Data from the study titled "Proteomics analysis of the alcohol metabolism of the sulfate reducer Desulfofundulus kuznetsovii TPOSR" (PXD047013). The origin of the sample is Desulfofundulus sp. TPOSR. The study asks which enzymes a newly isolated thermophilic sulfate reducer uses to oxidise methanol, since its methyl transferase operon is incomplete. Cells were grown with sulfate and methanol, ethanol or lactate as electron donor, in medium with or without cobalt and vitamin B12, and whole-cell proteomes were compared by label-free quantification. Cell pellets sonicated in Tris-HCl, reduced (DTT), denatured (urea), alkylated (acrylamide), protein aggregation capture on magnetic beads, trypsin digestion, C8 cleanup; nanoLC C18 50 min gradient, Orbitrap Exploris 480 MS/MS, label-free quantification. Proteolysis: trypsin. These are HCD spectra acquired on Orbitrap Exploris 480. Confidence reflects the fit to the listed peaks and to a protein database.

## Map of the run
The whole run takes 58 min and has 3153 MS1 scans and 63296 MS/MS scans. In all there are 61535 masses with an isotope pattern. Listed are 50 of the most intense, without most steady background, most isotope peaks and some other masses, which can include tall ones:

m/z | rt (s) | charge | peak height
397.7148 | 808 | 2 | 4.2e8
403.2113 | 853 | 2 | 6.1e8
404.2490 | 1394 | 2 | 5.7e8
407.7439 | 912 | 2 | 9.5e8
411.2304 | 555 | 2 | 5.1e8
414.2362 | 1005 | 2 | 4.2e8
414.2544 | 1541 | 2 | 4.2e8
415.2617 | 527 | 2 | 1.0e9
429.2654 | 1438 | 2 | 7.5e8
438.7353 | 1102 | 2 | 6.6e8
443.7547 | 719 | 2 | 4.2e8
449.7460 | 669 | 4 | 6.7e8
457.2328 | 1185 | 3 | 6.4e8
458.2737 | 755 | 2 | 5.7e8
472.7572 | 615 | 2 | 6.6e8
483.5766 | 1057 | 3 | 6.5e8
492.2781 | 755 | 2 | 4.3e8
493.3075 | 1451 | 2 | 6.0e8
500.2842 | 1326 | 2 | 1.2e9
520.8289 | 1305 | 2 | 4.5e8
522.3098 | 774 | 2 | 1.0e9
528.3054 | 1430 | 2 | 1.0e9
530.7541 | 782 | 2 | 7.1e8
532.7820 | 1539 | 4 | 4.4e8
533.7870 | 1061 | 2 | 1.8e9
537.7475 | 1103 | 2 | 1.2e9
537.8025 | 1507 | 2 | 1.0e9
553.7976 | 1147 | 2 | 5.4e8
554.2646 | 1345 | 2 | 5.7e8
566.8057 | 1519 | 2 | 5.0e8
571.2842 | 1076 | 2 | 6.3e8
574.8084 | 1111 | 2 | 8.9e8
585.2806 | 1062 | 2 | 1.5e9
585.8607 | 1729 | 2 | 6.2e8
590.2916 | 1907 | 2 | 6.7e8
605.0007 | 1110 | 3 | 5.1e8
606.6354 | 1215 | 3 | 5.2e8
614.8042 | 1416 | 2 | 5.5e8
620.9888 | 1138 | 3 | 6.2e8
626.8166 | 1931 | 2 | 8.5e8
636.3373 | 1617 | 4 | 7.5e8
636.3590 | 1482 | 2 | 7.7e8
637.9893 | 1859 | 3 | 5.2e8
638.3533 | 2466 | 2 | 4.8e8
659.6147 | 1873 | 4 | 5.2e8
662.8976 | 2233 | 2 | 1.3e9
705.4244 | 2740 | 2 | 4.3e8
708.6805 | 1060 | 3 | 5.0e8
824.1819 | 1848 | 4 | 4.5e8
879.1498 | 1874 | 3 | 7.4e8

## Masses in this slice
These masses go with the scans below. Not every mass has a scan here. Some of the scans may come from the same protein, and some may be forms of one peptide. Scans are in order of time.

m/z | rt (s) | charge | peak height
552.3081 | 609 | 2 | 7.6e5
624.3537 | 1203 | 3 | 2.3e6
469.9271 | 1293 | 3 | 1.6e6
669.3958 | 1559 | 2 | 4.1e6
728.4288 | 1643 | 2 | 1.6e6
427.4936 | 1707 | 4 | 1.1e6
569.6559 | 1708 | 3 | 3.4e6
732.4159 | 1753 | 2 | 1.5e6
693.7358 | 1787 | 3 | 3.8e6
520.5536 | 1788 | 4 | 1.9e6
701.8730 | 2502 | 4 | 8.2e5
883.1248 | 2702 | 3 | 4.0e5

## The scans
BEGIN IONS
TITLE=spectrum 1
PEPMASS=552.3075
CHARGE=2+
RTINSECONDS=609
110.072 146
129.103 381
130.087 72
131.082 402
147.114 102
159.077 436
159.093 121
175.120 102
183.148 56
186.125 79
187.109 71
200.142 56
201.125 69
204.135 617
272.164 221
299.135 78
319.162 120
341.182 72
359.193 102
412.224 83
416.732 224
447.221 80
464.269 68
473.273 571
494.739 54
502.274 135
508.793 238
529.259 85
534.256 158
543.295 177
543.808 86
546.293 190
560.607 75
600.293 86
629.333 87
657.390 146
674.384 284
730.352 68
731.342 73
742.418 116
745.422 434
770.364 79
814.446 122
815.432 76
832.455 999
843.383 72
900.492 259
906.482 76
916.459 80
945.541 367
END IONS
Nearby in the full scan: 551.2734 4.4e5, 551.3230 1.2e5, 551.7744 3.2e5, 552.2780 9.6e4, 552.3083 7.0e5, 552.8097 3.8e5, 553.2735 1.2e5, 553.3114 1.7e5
Peak assignments: 832.46 (y(8)+), 204.14 (y(2)+), 473.27 (y(9)++), 159.08 (b(2)+), 745.42 (y(7)+), 131.08 (a(2)+), 129.10 (y(1)-H2O+), 945.54 (y(9)+), 674.38 (y(6)+), 900.49 (b(9)+), 508.79 (y(10)++), 416.73 (y(8)++), 272.16 (b(3)+), 546.29 (y(5)+), 657.39 (b(7)+), 814.45 (y(8)-H2O+), 319.16 (y(3)+), 147.11 (y(1)+), 359.19 (b(4)+), 529.26 (y(5)-NH3+), 412.22 (b(5)-H2O+), 447.22 (y(4)+), 186.13 (y(2)-H2O+), 815.43 (y(8)-NH3+), 130.09 (y(1)-NH3+), 341.18 (b(4)-H2O+), 187.11 (y(2)-NH3+), 201.13 (LS internal), 464.27 (y(9)-H2O++), 200.14 (AK internal)
Possible sequences:
  SALSAKVQDGK [confident]
Source protein: Large ribosomal subunit protein uL4 (rplD, A0A1M6G7V7, Desulfofundulus thermosubterraneus)

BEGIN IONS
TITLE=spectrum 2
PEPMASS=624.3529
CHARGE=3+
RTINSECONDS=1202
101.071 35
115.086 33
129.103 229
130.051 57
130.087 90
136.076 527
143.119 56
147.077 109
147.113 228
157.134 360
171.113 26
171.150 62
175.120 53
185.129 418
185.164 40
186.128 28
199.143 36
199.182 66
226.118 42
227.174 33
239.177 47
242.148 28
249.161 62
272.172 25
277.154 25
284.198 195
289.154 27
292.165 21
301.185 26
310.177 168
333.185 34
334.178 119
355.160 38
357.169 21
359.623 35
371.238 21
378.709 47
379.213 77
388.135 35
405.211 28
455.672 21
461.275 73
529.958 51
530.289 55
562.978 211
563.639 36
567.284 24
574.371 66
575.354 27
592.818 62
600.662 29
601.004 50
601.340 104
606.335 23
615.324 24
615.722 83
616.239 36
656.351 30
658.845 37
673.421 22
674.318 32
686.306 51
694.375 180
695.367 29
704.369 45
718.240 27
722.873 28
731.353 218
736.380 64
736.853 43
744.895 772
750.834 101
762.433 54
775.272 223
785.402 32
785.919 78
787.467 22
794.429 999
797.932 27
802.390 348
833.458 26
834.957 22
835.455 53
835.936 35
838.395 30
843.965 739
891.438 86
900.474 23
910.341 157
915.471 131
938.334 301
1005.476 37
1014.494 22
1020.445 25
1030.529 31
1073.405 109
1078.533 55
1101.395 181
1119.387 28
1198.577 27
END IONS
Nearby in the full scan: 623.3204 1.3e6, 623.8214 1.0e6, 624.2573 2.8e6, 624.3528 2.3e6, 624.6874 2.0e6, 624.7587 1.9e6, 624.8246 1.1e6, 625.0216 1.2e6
Peak assignments: 794.43 (y(14)++), 744.90 (y(13)++), 843.97 (y(15)++), 185.13 (b(2)+), 157.13 (a(2)+), 562.98 (y(15)+++), 284.20 (b(3)+), 694.38 (y(12)++), 601.34 (y(10)++), 785.92 (y(14)-NH3++), 574.37 (y(5)+), 736.38 (y(13)-NH3++), 171.15 (VV-CO internal), 592.82 (y(10)-NH3++), 530.29 (y(14)+++ isotope), 835.46 (y(15)-NH3++), 175.12 (y(1)+), 529.96 (y(14)+++), 658.85 (y(11)++), 199.14 (VV internal), 333.19 (y(3)+), 834.96 (y(15)-H2O++)
Possible sequences:
  ALVVTADREENVIKSAR [confident]
Source protein: Large ribosomal subunit protein uL4 (rplD, A0A1M6G7V7, Desulfofundulus thermosubterraneus)

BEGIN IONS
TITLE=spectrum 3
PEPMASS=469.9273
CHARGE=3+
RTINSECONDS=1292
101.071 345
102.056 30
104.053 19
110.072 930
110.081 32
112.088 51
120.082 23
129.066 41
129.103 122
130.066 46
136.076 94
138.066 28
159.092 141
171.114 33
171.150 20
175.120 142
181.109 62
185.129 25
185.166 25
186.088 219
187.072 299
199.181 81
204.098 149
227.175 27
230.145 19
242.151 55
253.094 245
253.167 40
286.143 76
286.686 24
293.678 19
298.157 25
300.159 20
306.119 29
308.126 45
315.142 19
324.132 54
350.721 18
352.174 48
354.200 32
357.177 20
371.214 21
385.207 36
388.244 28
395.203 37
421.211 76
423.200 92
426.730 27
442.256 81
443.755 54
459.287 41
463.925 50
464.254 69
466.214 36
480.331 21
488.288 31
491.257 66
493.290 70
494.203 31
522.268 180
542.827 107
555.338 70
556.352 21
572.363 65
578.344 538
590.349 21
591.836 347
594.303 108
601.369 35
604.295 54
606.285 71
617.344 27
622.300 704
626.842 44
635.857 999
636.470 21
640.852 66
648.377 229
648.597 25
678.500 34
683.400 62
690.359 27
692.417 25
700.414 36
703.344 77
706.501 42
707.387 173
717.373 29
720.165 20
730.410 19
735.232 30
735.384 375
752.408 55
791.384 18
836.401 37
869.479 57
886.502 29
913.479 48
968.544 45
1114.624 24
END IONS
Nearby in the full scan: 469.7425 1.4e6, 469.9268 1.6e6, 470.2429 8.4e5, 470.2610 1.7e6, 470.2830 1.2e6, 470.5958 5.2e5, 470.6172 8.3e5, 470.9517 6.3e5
Peak assignments: 635.86 (y(11)++), 110.07 (immonium H), 578.34 (y(10)++), 101.07 (immonium Q), 187.07 (DA internal), 253.09 (b(2)+), 522.27 (b(5)+), 175.12 (y(1)+), 159.09 (immonium W), 542.83 (y(9)++), 423.20 (b(4)+), 442.26 (y(4)-NH3+), 286.14 (DAV internal), 555.34 (y(5)-NH3+), 493.29 (y(8)++), 464.25 (prec-NH3+++), 572.36 (y(5)+), 683.40 (y(6)-NH3+), 869.48 (y(7)-NH3+), 242.15 (QL internal), 324.13 (b(3)+), 443.76 (y(7)++), 112.09 (immonium R-NH3), 463.93 (prec-H2O+++), 968.54 (y(8)-NH3+), 129.07 (AG internal), 459.29 (y(4)+), 395.20 (a(4)+), 836.40 (b(7)+), 385.21 (DAVV internal), 171.11 (AV internal), 306.12 (b(3)-H2O+), 886.50 (y(7)+), 388.24 (y(3)+), 185.13 (LA internal), 286.69 (y(5)++), 371.21 (y(3)-NH3+), 230.15 (y(4)++), 350.72 (y(6)++)
Possible sequences:
  HDAVVWQLAGRR [confident]
Source protein: Large ribosomal subunit protein uL4 (rplD, A0A1M6G7V7, Desulfofundulus thermosubterraneus)

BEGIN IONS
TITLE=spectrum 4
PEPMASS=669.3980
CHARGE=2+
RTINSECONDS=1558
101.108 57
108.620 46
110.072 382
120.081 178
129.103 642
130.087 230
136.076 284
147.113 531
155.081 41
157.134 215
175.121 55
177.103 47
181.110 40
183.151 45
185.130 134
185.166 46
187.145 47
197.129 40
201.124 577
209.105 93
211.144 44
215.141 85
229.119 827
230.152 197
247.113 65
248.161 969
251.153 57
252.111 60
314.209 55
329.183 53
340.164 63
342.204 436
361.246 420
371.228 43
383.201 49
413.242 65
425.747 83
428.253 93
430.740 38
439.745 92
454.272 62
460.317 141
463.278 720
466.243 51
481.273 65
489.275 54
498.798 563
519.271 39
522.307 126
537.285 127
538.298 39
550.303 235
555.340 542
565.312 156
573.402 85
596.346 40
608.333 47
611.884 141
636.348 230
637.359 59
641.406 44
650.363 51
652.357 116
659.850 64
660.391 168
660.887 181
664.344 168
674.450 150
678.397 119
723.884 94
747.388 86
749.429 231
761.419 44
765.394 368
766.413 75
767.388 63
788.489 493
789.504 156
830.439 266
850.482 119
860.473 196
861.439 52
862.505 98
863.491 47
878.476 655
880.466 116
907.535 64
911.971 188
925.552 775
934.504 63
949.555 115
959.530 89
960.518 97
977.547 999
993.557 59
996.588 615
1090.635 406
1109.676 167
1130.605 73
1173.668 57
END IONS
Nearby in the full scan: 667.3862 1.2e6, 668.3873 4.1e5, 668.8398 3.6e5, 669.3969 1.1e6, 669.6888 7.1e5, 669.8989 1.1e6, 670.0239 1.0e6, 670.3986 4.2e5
Peak assignments: 977.55 (b(9)+), 248.16 (y(2)+), 229.12 (b(2)+), 925.55 (y(8)+), 463.28 (y(8)++), 878.48 (b(8)+), 129.10 (y(1)-H2O+), 996.59 (y(9)+), 201.12 (a(2)+), 498.80 (y(9)++), 555.34 (y(10)++), 147.11 (y(1)+), 788.49 (y(7)+), 342.20 (b(3)+), 361.25 (y(3)+), 1090.64 (b(10)+), 110.07 (immonium H), 765.39 (b(7)+), 550.30 (b(5)+), 130.09 (y(1)-NH3+), 636.35 (a(6)+), 157.13 (LA-CO internal), 230.15 (y(2)-H2O+), 860.47 (b(8)-H2O+), 660.89 (prec-NH3++), 660.39 (prec-H2O++), 664.34 (b(6)+), 1109.68 (y(10)+), 674.45 (y(6)+), 460.32 (y(4)+), 611.88 (y(11)++), 185.13 (LA internal), 522.31 (a(5)+), 850.48 (a(8)+), 949.56 (a(9)+), 960.52 (b(9)-NH3+), 428.25 (NTLV internal), 209.11 (AH internal), 439.75 (b(8)++), 959.53 (b(9)-H2O+), 747.39 (b(7)-H2O+), 215.14 (TL internal), 573.40 (y(5)+), 413.24 (b(4)+), 907.54 (y(8)-H2O+), 454.27 (y(8)-H2O++), 252.11 (HN internal), 101.11 (immonium K), 1173.67 (b(11)-H2O+), 314.21 (a(3)+), 489.28 (b(9)++), 329.18 (NTL internal), 466.24 (HNTL internal), 383.20 (b(7)++), 187.15 (TL-CO internal), 197.13 (TL-H2O internal), 596.35 (b(11)++), 181.11 (AH-CO internal), 430.74 (b(8)-H2O++)
Possible sequences:
  DLLAHNTLVITK [confident]
Source protein: Large ribosomal subunit protein uL4 (rplD, A0A1M6G7V7, Desulfofundulus thermosubterraneus)

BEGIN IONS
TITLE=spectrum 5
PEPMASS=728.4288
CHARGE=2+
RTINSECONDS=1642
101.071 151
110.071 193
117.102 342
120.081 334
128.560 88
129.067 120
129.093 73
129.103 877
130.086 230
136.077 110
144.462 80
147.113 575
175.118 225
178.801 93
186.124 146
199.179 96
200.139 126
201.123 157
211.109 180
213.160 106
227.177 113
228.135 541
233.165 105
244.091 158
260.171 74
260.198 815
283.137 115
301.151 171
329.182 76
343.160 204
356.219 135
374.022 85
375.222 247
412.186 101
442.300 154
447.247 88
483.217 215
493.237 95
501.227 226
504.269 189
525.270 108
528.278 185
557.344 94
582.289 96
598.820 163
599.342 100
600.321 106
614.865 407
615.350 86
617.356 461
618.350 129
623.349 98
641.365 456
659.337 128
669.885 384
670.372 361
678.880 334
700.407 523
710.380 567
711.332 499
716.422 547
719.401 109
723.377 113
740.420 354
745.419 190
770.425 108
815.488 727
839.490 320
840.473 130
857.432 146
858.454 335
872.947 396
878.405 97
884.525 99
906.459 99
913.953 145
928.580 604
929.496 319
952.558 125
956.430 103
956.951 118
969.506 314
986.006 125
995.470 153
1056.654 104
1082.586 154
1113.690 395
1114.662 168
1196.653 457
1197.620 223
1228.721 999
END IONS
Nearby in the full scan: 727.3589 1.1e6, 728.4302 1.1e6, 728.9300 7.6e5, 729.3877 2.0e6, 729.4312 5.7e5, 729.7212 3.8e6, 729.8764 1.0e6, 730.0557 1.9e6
Peak assignments: 1228.72 (y(11)+), 129.10 (y(1)-H2O+), 260.20 (y(2)+), 815.49 (y(7)+), 928.58 (y(8)+), 147.11 (y(1)+), 716.42 (y(6)+), 228.14 (b(2)+), 617.36 (y(5)+), 1196.65 (b(11)+), 641.37 (b(6)+), 614.87 (y(11)++), 1113.69 (y(10)+), 669.89 (y(12)-H2O++), 670.37 (y(12)-NH3++), 740.42 (b(7)+), 678.88 (y(12)++), 839.49 (b(8)+), 375.22 (y(3)+), 130.09 (y(1)-NH3+), 343.16 (b(3)+), 504.27 (y(4)+), 528.28 (b(5)+), 211.11 (b(2)-NH3+), 301.15 (DGK internal), 598.82 (b(11)++), 244.09 (QD internal), 101.07 (immonium Q), 186.12 (GK internal), 200.14 (a(2)+), 213.16 (IV internal), 600.32 (y(5)-NH3+), 1056.65 (y(9)+), 599.34 (y(5)-H2O+), 623.35 (b(6)-H2O+), 557.34 (y(10)++)
Possible sequences:
  VQDGKIVVLEDLK [confident]
Source protein: Large ribosomal subunit protein uL4 (rplD, A0A1M6G7V7, Desulfofundulus thermosubterraneus)

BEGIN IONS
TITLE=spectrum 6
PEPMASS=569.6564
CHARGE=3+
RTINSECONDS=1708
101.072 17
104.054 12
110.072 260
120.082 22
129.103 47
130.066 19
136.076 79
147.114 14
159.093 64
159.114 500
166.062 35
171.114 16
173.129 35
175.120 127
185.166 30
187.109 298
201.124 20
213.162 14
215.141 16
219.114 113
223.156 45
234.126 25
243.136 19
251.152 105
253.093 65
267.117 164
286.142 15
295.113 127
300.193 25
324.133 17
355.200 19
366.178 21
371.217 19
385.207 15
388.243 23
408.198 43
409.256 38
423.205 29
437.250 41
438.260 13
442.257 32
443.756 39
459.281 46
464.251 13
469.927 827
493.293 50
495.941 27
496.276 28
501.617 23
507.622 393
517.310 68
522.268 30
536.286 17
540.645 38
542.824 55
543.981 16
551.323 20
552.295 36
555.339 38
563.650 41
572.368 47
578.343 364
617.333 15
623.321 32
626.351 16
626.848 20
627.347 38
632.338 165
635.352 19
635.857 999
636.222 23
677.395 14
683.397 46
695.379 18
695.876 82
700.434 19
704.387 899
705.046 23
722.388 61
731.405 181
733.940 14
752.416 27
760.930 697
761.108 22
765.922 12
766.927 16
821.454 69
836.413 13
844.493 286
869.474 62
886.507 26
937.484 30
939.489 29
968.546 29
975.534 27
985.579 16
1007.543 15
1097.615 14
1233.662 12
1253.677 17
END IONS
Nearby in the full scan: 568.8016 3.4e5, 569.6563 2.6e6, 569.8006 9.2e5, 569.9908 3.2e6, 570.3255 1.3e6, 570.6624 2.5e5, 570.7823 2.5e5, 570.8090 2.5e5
Compared with scan 3, this peptide measures about 299.19 Da heavier. Recurring here: that scan's y(4)+, y(5)+, y(7)+, y(7)++, y(8)++, y(9)++, y(10)++ and y(11)++. Shifted by that mass: scan 3's b(3)+ to 623.32 (b(6)+ here), b(4)+ to 722.39 (b(7)+ here), b(5)+ to 821.45 (b(8)+ here).
Peak assignments: 635.86 (y(11)++), 704.39 (y(12)++), 469.93 (y(12)+++), 760.93 (y(13)++), 159.11 (a(2)+), 507.62 (y(13)+++), 578.34 (y(10)++), 187.11 (b(2)+), 110.07 (immonium H), 175.12 (y(1)+), 251.15 (LH internal), 695.88 (y(12)-NH3++), 821.45 (b(8)+), 253.09 (HD internal), 159.09 (immonium W), 869.47 (y(7)-NH3+), 722.39 (b(7)+), 542.82 (y(9)++), 493.29 (y(8)++), 572.37 (y(5)+), 683.40 (y(6)-NH3+), 459.28 (y(4)+), 223.16 (LH-CO internal), 437.25 (b(4)+), 563.65 (prec-H2O+++), 443.76 (y(7)++), 540.65 (y(14)+++), 409.26 (a(4)+), 555.34 (y(5)-NH3+), 627.35 (y(11)-NH3++), 623.32 (b(6)+), 442.26 (y(4)-NH3+), 185.17 (VL-CO internal), 968.55 (y(8)-NH3+), 752.42 (y(13)-NH3++), 886.51 (y(7)+), 300.19 (b(3)+), 388.24 (y(3)+), 366.18 (LHD internal), 626.85 (y(11)-H2O++), 700.43 (y(6)+), 371.22 (y(3)-NH3+), 695.38 (y(12)-H2O++), 101.07 (immonium Q), 324.13 (HDA internal), 1253.68 (y(11)-NH3+), 171.11 (AV internal), 766.93 (b(14)++), 985.58 (y(8)+), 286.14 (DAV internal), 1007.54 (b(9)+), 213.16 (VL internal)
Possible sequences:
  SVLHDAVVWQLAGRR [confident]
Source protein: Large ribosomal subunit protein uL4 (rplD, A0A1M6G7V7, Desulfofundulus thermosubterraneus)

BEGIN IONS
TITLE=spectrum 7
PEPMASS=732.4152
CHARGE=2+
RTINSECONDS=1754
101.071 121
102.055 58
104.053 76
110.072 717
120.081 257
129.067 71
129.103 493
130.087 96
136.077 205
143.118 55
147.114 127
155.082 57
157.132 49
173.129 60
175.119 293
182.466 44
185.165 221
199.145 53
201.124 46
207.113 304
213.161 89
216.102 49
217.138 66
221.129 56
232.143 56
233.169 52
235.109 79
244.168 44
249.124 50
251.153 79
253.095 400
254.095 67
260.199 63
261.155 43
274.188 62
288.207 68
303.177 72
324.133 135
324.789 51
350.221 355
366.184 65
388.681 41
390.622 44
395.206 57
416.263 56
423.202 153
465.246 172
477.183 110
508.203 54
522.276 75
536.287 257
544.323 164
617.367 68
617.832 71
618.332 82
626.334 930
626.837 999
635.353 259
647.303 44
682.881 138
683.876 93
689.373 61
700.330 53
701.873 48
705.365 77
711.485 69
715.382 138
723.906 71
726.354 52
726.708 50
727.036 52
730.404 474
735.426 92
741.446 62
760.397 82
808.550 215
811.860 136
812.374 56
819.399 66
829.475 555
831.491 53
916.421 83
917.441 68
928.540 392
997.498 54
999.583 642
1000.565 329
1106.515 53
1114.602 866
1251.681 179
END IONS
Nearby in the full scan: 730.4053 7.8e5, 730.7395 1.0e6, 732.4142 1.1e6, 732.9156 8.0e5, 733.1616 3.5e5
Peak assignments: 626.84 (y(11)++ isotope), 626.33 (y(11)++), 1114.60 (y(10)+), 110.07 (immonium H), 999.58 (y(9)+), 829.48 (y(7)+), 730.40 (y(6)+), 253.10 (HD internal), 928.54 (y(8)+), 350.22 (b(3)+), 175.12 (y(1)+), 635.35 (b(6)+), 536.29 (b(5)+), 185.17 (a(2)+), 1251.68 (y(11)+), 465.25 (b(4)+), 544.32 (y(5)+), 423.20 (HDAV internal), 682.88 (y(12)++), 324.13 (HDA internal), 101.07 (immonium Q), 213.16 (b(2)+), 618.33 (y(11)-NH3++ isotope), 251.15 (LH internal), 303.18 (y(3)+), 129.07 (AG internal), 617.83 (y(11)-NH3++), 723.91 (prec-NH3++), 232.14 (y(2)+), 416.26 (y(4)+), 199.15 (VV internal)
Possible sequences:
  VLHDAVVWQLAGR [confident]
Source protein: Large ribosomal subunit protein uL4 (rplD, A0A1M6G7V7, Desulfofundulus thermosubterraneus)

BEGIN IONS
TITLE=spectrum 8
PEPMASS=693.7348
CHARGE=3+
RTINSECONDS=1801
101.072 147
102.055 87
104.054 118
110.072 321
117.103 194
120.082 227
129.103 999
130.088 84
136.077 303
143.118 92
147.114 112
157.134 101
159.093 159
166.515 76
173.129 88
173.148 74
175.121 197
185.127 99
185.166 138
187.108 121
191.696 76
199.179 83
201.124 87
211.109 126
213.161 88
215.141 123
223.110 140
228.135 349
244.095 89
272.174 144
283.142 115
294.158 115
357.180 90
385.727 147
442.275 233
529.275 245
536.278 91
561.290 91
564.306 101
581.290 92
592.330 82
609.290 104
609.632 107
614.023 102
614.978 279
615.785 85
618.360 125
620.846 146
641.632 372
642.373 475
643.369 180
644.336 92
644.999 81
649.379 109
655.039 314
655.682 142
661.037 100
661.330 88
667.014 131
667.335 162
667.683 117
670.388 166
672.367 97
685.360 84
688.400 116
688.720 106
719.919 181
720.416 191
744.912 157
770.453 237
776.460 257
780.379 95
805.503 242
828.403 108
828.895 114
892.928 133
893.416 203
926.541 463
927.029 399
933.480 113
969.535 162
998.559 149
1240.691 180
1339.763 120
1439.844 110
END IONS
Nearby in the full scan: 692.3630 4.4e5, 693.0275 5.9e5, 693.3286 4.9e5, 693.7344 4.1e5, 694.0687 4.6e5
Against scan 5, the neutral mass is about 623.34 Da heavier. The peaks in common include that scan's b(2)+. Shifted by that mass, divided by the ion's charge: that scan's y(1)+ to 770.45 (y(6)+ here), y(3)+ to 998.56 (y(8)+ here), y(5)+ to 1240.69 (y(10)+ here), y(6)+ to 1339.76 (y(11)+ here), y(11)++ to 926.54 (y(16)++ here).
Peak assignments: 926.54 (y(16)++), 228.14 (b(2)+), 776.46 (y(13)++), 529.28 (y(4)+), 770.45 (y(6)+), 442.28 (y(7)++), 175.12 (y(1)+), 720.42 (y(12)++ isotope), 719.92 (y(12)++), 1240.69 (y(10)+), 670.39 (y(11)++), 998.56 (y(8)+), 101.07 (immonium Q), 385.73 (y(6)++), 620.85 (y(10)++), 272.17 (y(2)+), 211.11 (b(2)-NH3+), 1339.76 (y(11)+), 564.31 (y(9)++), 102.06 (immonium E)
Possible sequences:
  VQDGKIVVLEDLKLEQPR [confident]
Source protein: Large ribosomal subunit protein uL4 (rplD, A0A1M6G7V7, Desulfofundulus thermosubterraneus)

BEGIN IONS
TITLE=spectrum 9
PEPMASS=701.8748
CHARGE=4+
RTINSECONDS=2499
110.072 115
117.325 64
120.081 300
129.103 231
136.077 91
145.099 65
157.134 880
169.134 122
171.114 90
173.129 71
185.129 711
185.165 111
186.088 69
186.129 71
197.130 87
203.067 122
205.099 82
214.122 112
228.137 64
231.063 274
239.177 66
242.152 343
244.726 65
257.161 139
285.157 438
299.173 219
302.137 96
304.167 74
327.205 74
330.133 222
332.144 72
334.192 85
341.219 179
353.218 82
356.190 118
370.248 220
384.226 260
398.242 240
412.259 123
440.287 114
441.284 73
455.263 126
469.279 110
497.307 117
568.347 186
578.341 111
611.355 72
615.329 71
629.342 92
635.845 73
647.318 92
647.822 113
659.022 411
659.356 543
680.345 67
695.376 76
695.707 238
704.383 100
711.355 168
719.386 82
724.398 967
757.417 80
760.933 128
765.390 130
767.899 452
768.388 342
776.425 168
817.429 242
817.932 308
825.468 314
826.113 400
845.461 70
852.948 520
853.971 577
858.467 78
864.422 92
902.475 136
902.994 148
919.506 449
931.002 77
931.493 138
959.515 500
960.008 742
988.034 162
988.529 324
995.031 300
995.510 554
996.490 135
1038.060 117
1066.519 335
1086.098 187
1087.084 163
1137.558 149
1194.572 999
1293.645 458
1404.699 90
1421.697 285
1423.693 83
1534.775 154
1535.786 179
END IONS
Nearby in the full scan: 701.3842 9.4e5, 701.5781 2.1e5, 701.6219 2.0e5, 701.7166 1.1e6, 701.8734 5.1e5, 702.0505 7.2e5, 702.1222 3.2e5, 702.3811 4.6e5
Peak assignments: 724.40 (y(19)+++), 853.97 (y(15)++), 659.36 (y(17)+++ isotope), 919.51 (y(16)++), 659.02 (y(17)+++), 242.15 (LAG internal), 988.53 (y(17)++ isotope), 120.08 (immonium F), 231.06 (b(2)+), 330.13 (b(3)+), 1086.10 (y(19)++), 776.43 (y(21)+++), 988.03 (y(17)++), 760.93 (y(13)++), 203.07 (a(2)+), 110.07 (immonium H), 578.34 (y(10)++), 704.38 (y(12)++), 302.14 (a(3)+), 353.22 (GVPV internal), 757.42 (y(20)+++), 858.47 (y(23)+++), 695.38 (y(12)-H2O++), 304.17 (VFG internal), 635.85 (y(11)++), 845.46 (y(15)-NH3++)
Possible sequences:
  DDVFGVPVHMSVLHDAVVWQLAGRR isolated at M+1 [confident]
Source protein: Large ribosomal subunit protein uL4 (rplD, A0A1M6G7V7, Desulfofundulus thermosubterraneus)

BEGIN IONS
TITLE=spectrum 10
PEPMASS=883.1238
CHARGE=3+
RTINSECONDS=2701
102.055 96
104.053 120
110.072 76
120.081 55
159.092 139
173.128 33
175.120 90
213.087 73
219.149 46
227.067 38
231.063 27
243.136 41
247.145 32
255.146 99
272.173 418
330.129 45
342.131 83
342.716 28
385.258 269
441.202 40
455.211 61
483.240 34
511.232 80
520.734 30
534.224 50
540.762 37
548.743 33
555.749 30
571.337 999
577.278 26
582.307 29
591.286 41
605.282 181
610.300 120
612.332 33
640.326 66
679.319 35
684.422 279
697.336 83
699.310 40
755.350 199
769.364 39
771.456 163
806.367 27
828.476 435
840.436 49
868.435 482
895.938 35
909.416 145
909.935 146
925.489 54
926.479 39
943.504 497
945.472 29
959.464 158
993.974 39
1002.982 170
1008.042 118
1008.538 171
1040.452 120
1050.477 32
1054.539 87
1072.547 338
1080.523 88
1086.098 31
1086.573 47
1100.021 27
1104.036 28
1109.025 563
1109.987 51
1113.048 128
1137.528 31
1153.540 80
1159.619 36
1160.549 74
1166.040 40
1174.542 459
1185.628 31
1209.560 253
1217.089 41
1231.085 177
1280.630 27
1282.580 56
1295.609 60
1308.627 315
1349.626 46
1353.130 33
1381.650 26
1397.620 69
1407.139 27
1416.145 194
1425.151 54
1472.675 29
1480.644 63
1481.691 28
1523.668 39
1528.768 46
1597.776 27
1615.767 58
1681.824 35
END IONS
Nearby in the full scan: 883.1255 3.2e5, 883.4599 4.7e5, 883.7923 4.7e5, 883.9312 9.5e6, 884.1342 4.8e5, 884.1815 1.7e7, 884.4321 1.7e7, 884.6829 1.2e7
Peak assignments: 1008.54 (y(18)++ isotope), 959.46 (b(18)++), 909.94 (b(17)++), 159.09 (immonium W), 104.05 (immonium M), 1008.04 (y(18)++), 175.12 (y(1)+), 110.07 (immonium H), 120.08 (immonium F), 534.22 (b(5)+), 330.13 (b(3)+), 1159.62 (y(21)++), 1086.10 (y(20)++), 231.06 (b(2)+)
Possible sequences:
  DDVFGVPVHMSVLHDAVVWQLAGR [fairly confident]
Source protein: Large ribosomal subunit protein uL4 (rplD, A0A1M6G7V7, Desulfofundulus thermosubterraneus)

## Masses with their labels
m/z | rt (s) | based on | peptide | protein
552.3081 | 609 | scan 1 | SALSAKVQDGK | rplD
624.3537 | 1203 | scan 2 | ALVVTADREENVIKSAR | rplD
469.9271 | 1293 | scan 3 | HDAVVWQLAGRR | rplD
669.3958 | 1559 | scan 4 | DLLAHNTLVITK | rplD
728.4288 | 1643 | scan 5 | VQDGKIVVLEDLK | rplD
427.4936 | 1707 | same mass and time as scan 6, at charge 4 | SVLHDAVVWQLAGRR | rplD
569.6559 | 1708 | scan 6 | SVLHDAVVWQLAGRR | rplD
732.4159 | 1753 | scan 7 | VLHDAVVWQLAGR | rplD
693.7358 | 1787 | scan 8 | VQDGKIVVLEDLKLEQPR | rplD
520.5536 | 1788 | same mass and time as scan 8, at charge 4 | VQDGKIVVLEDLKLEQPR | rplD
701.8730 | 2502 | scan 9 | DDVFGVPVHMSVLHDAVVWQLAGRR isolated at M+1 | rplD
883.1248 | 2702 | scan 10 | DDVFGVPVHMSVLHDAVVWQLAGR | rplD

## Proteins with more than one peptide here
- Scans 1, 2, 3, 4, 5, 6, 7, 8, 9 and 10: 10 peptides of Large ribosomal subunit protein uL4 (rplD, A0A1M6G7V7, Desulfofundulus thermosubterraneus). These scans cover residues 21-45, 112-135, 152-168 and 185-196 of its 208 residues.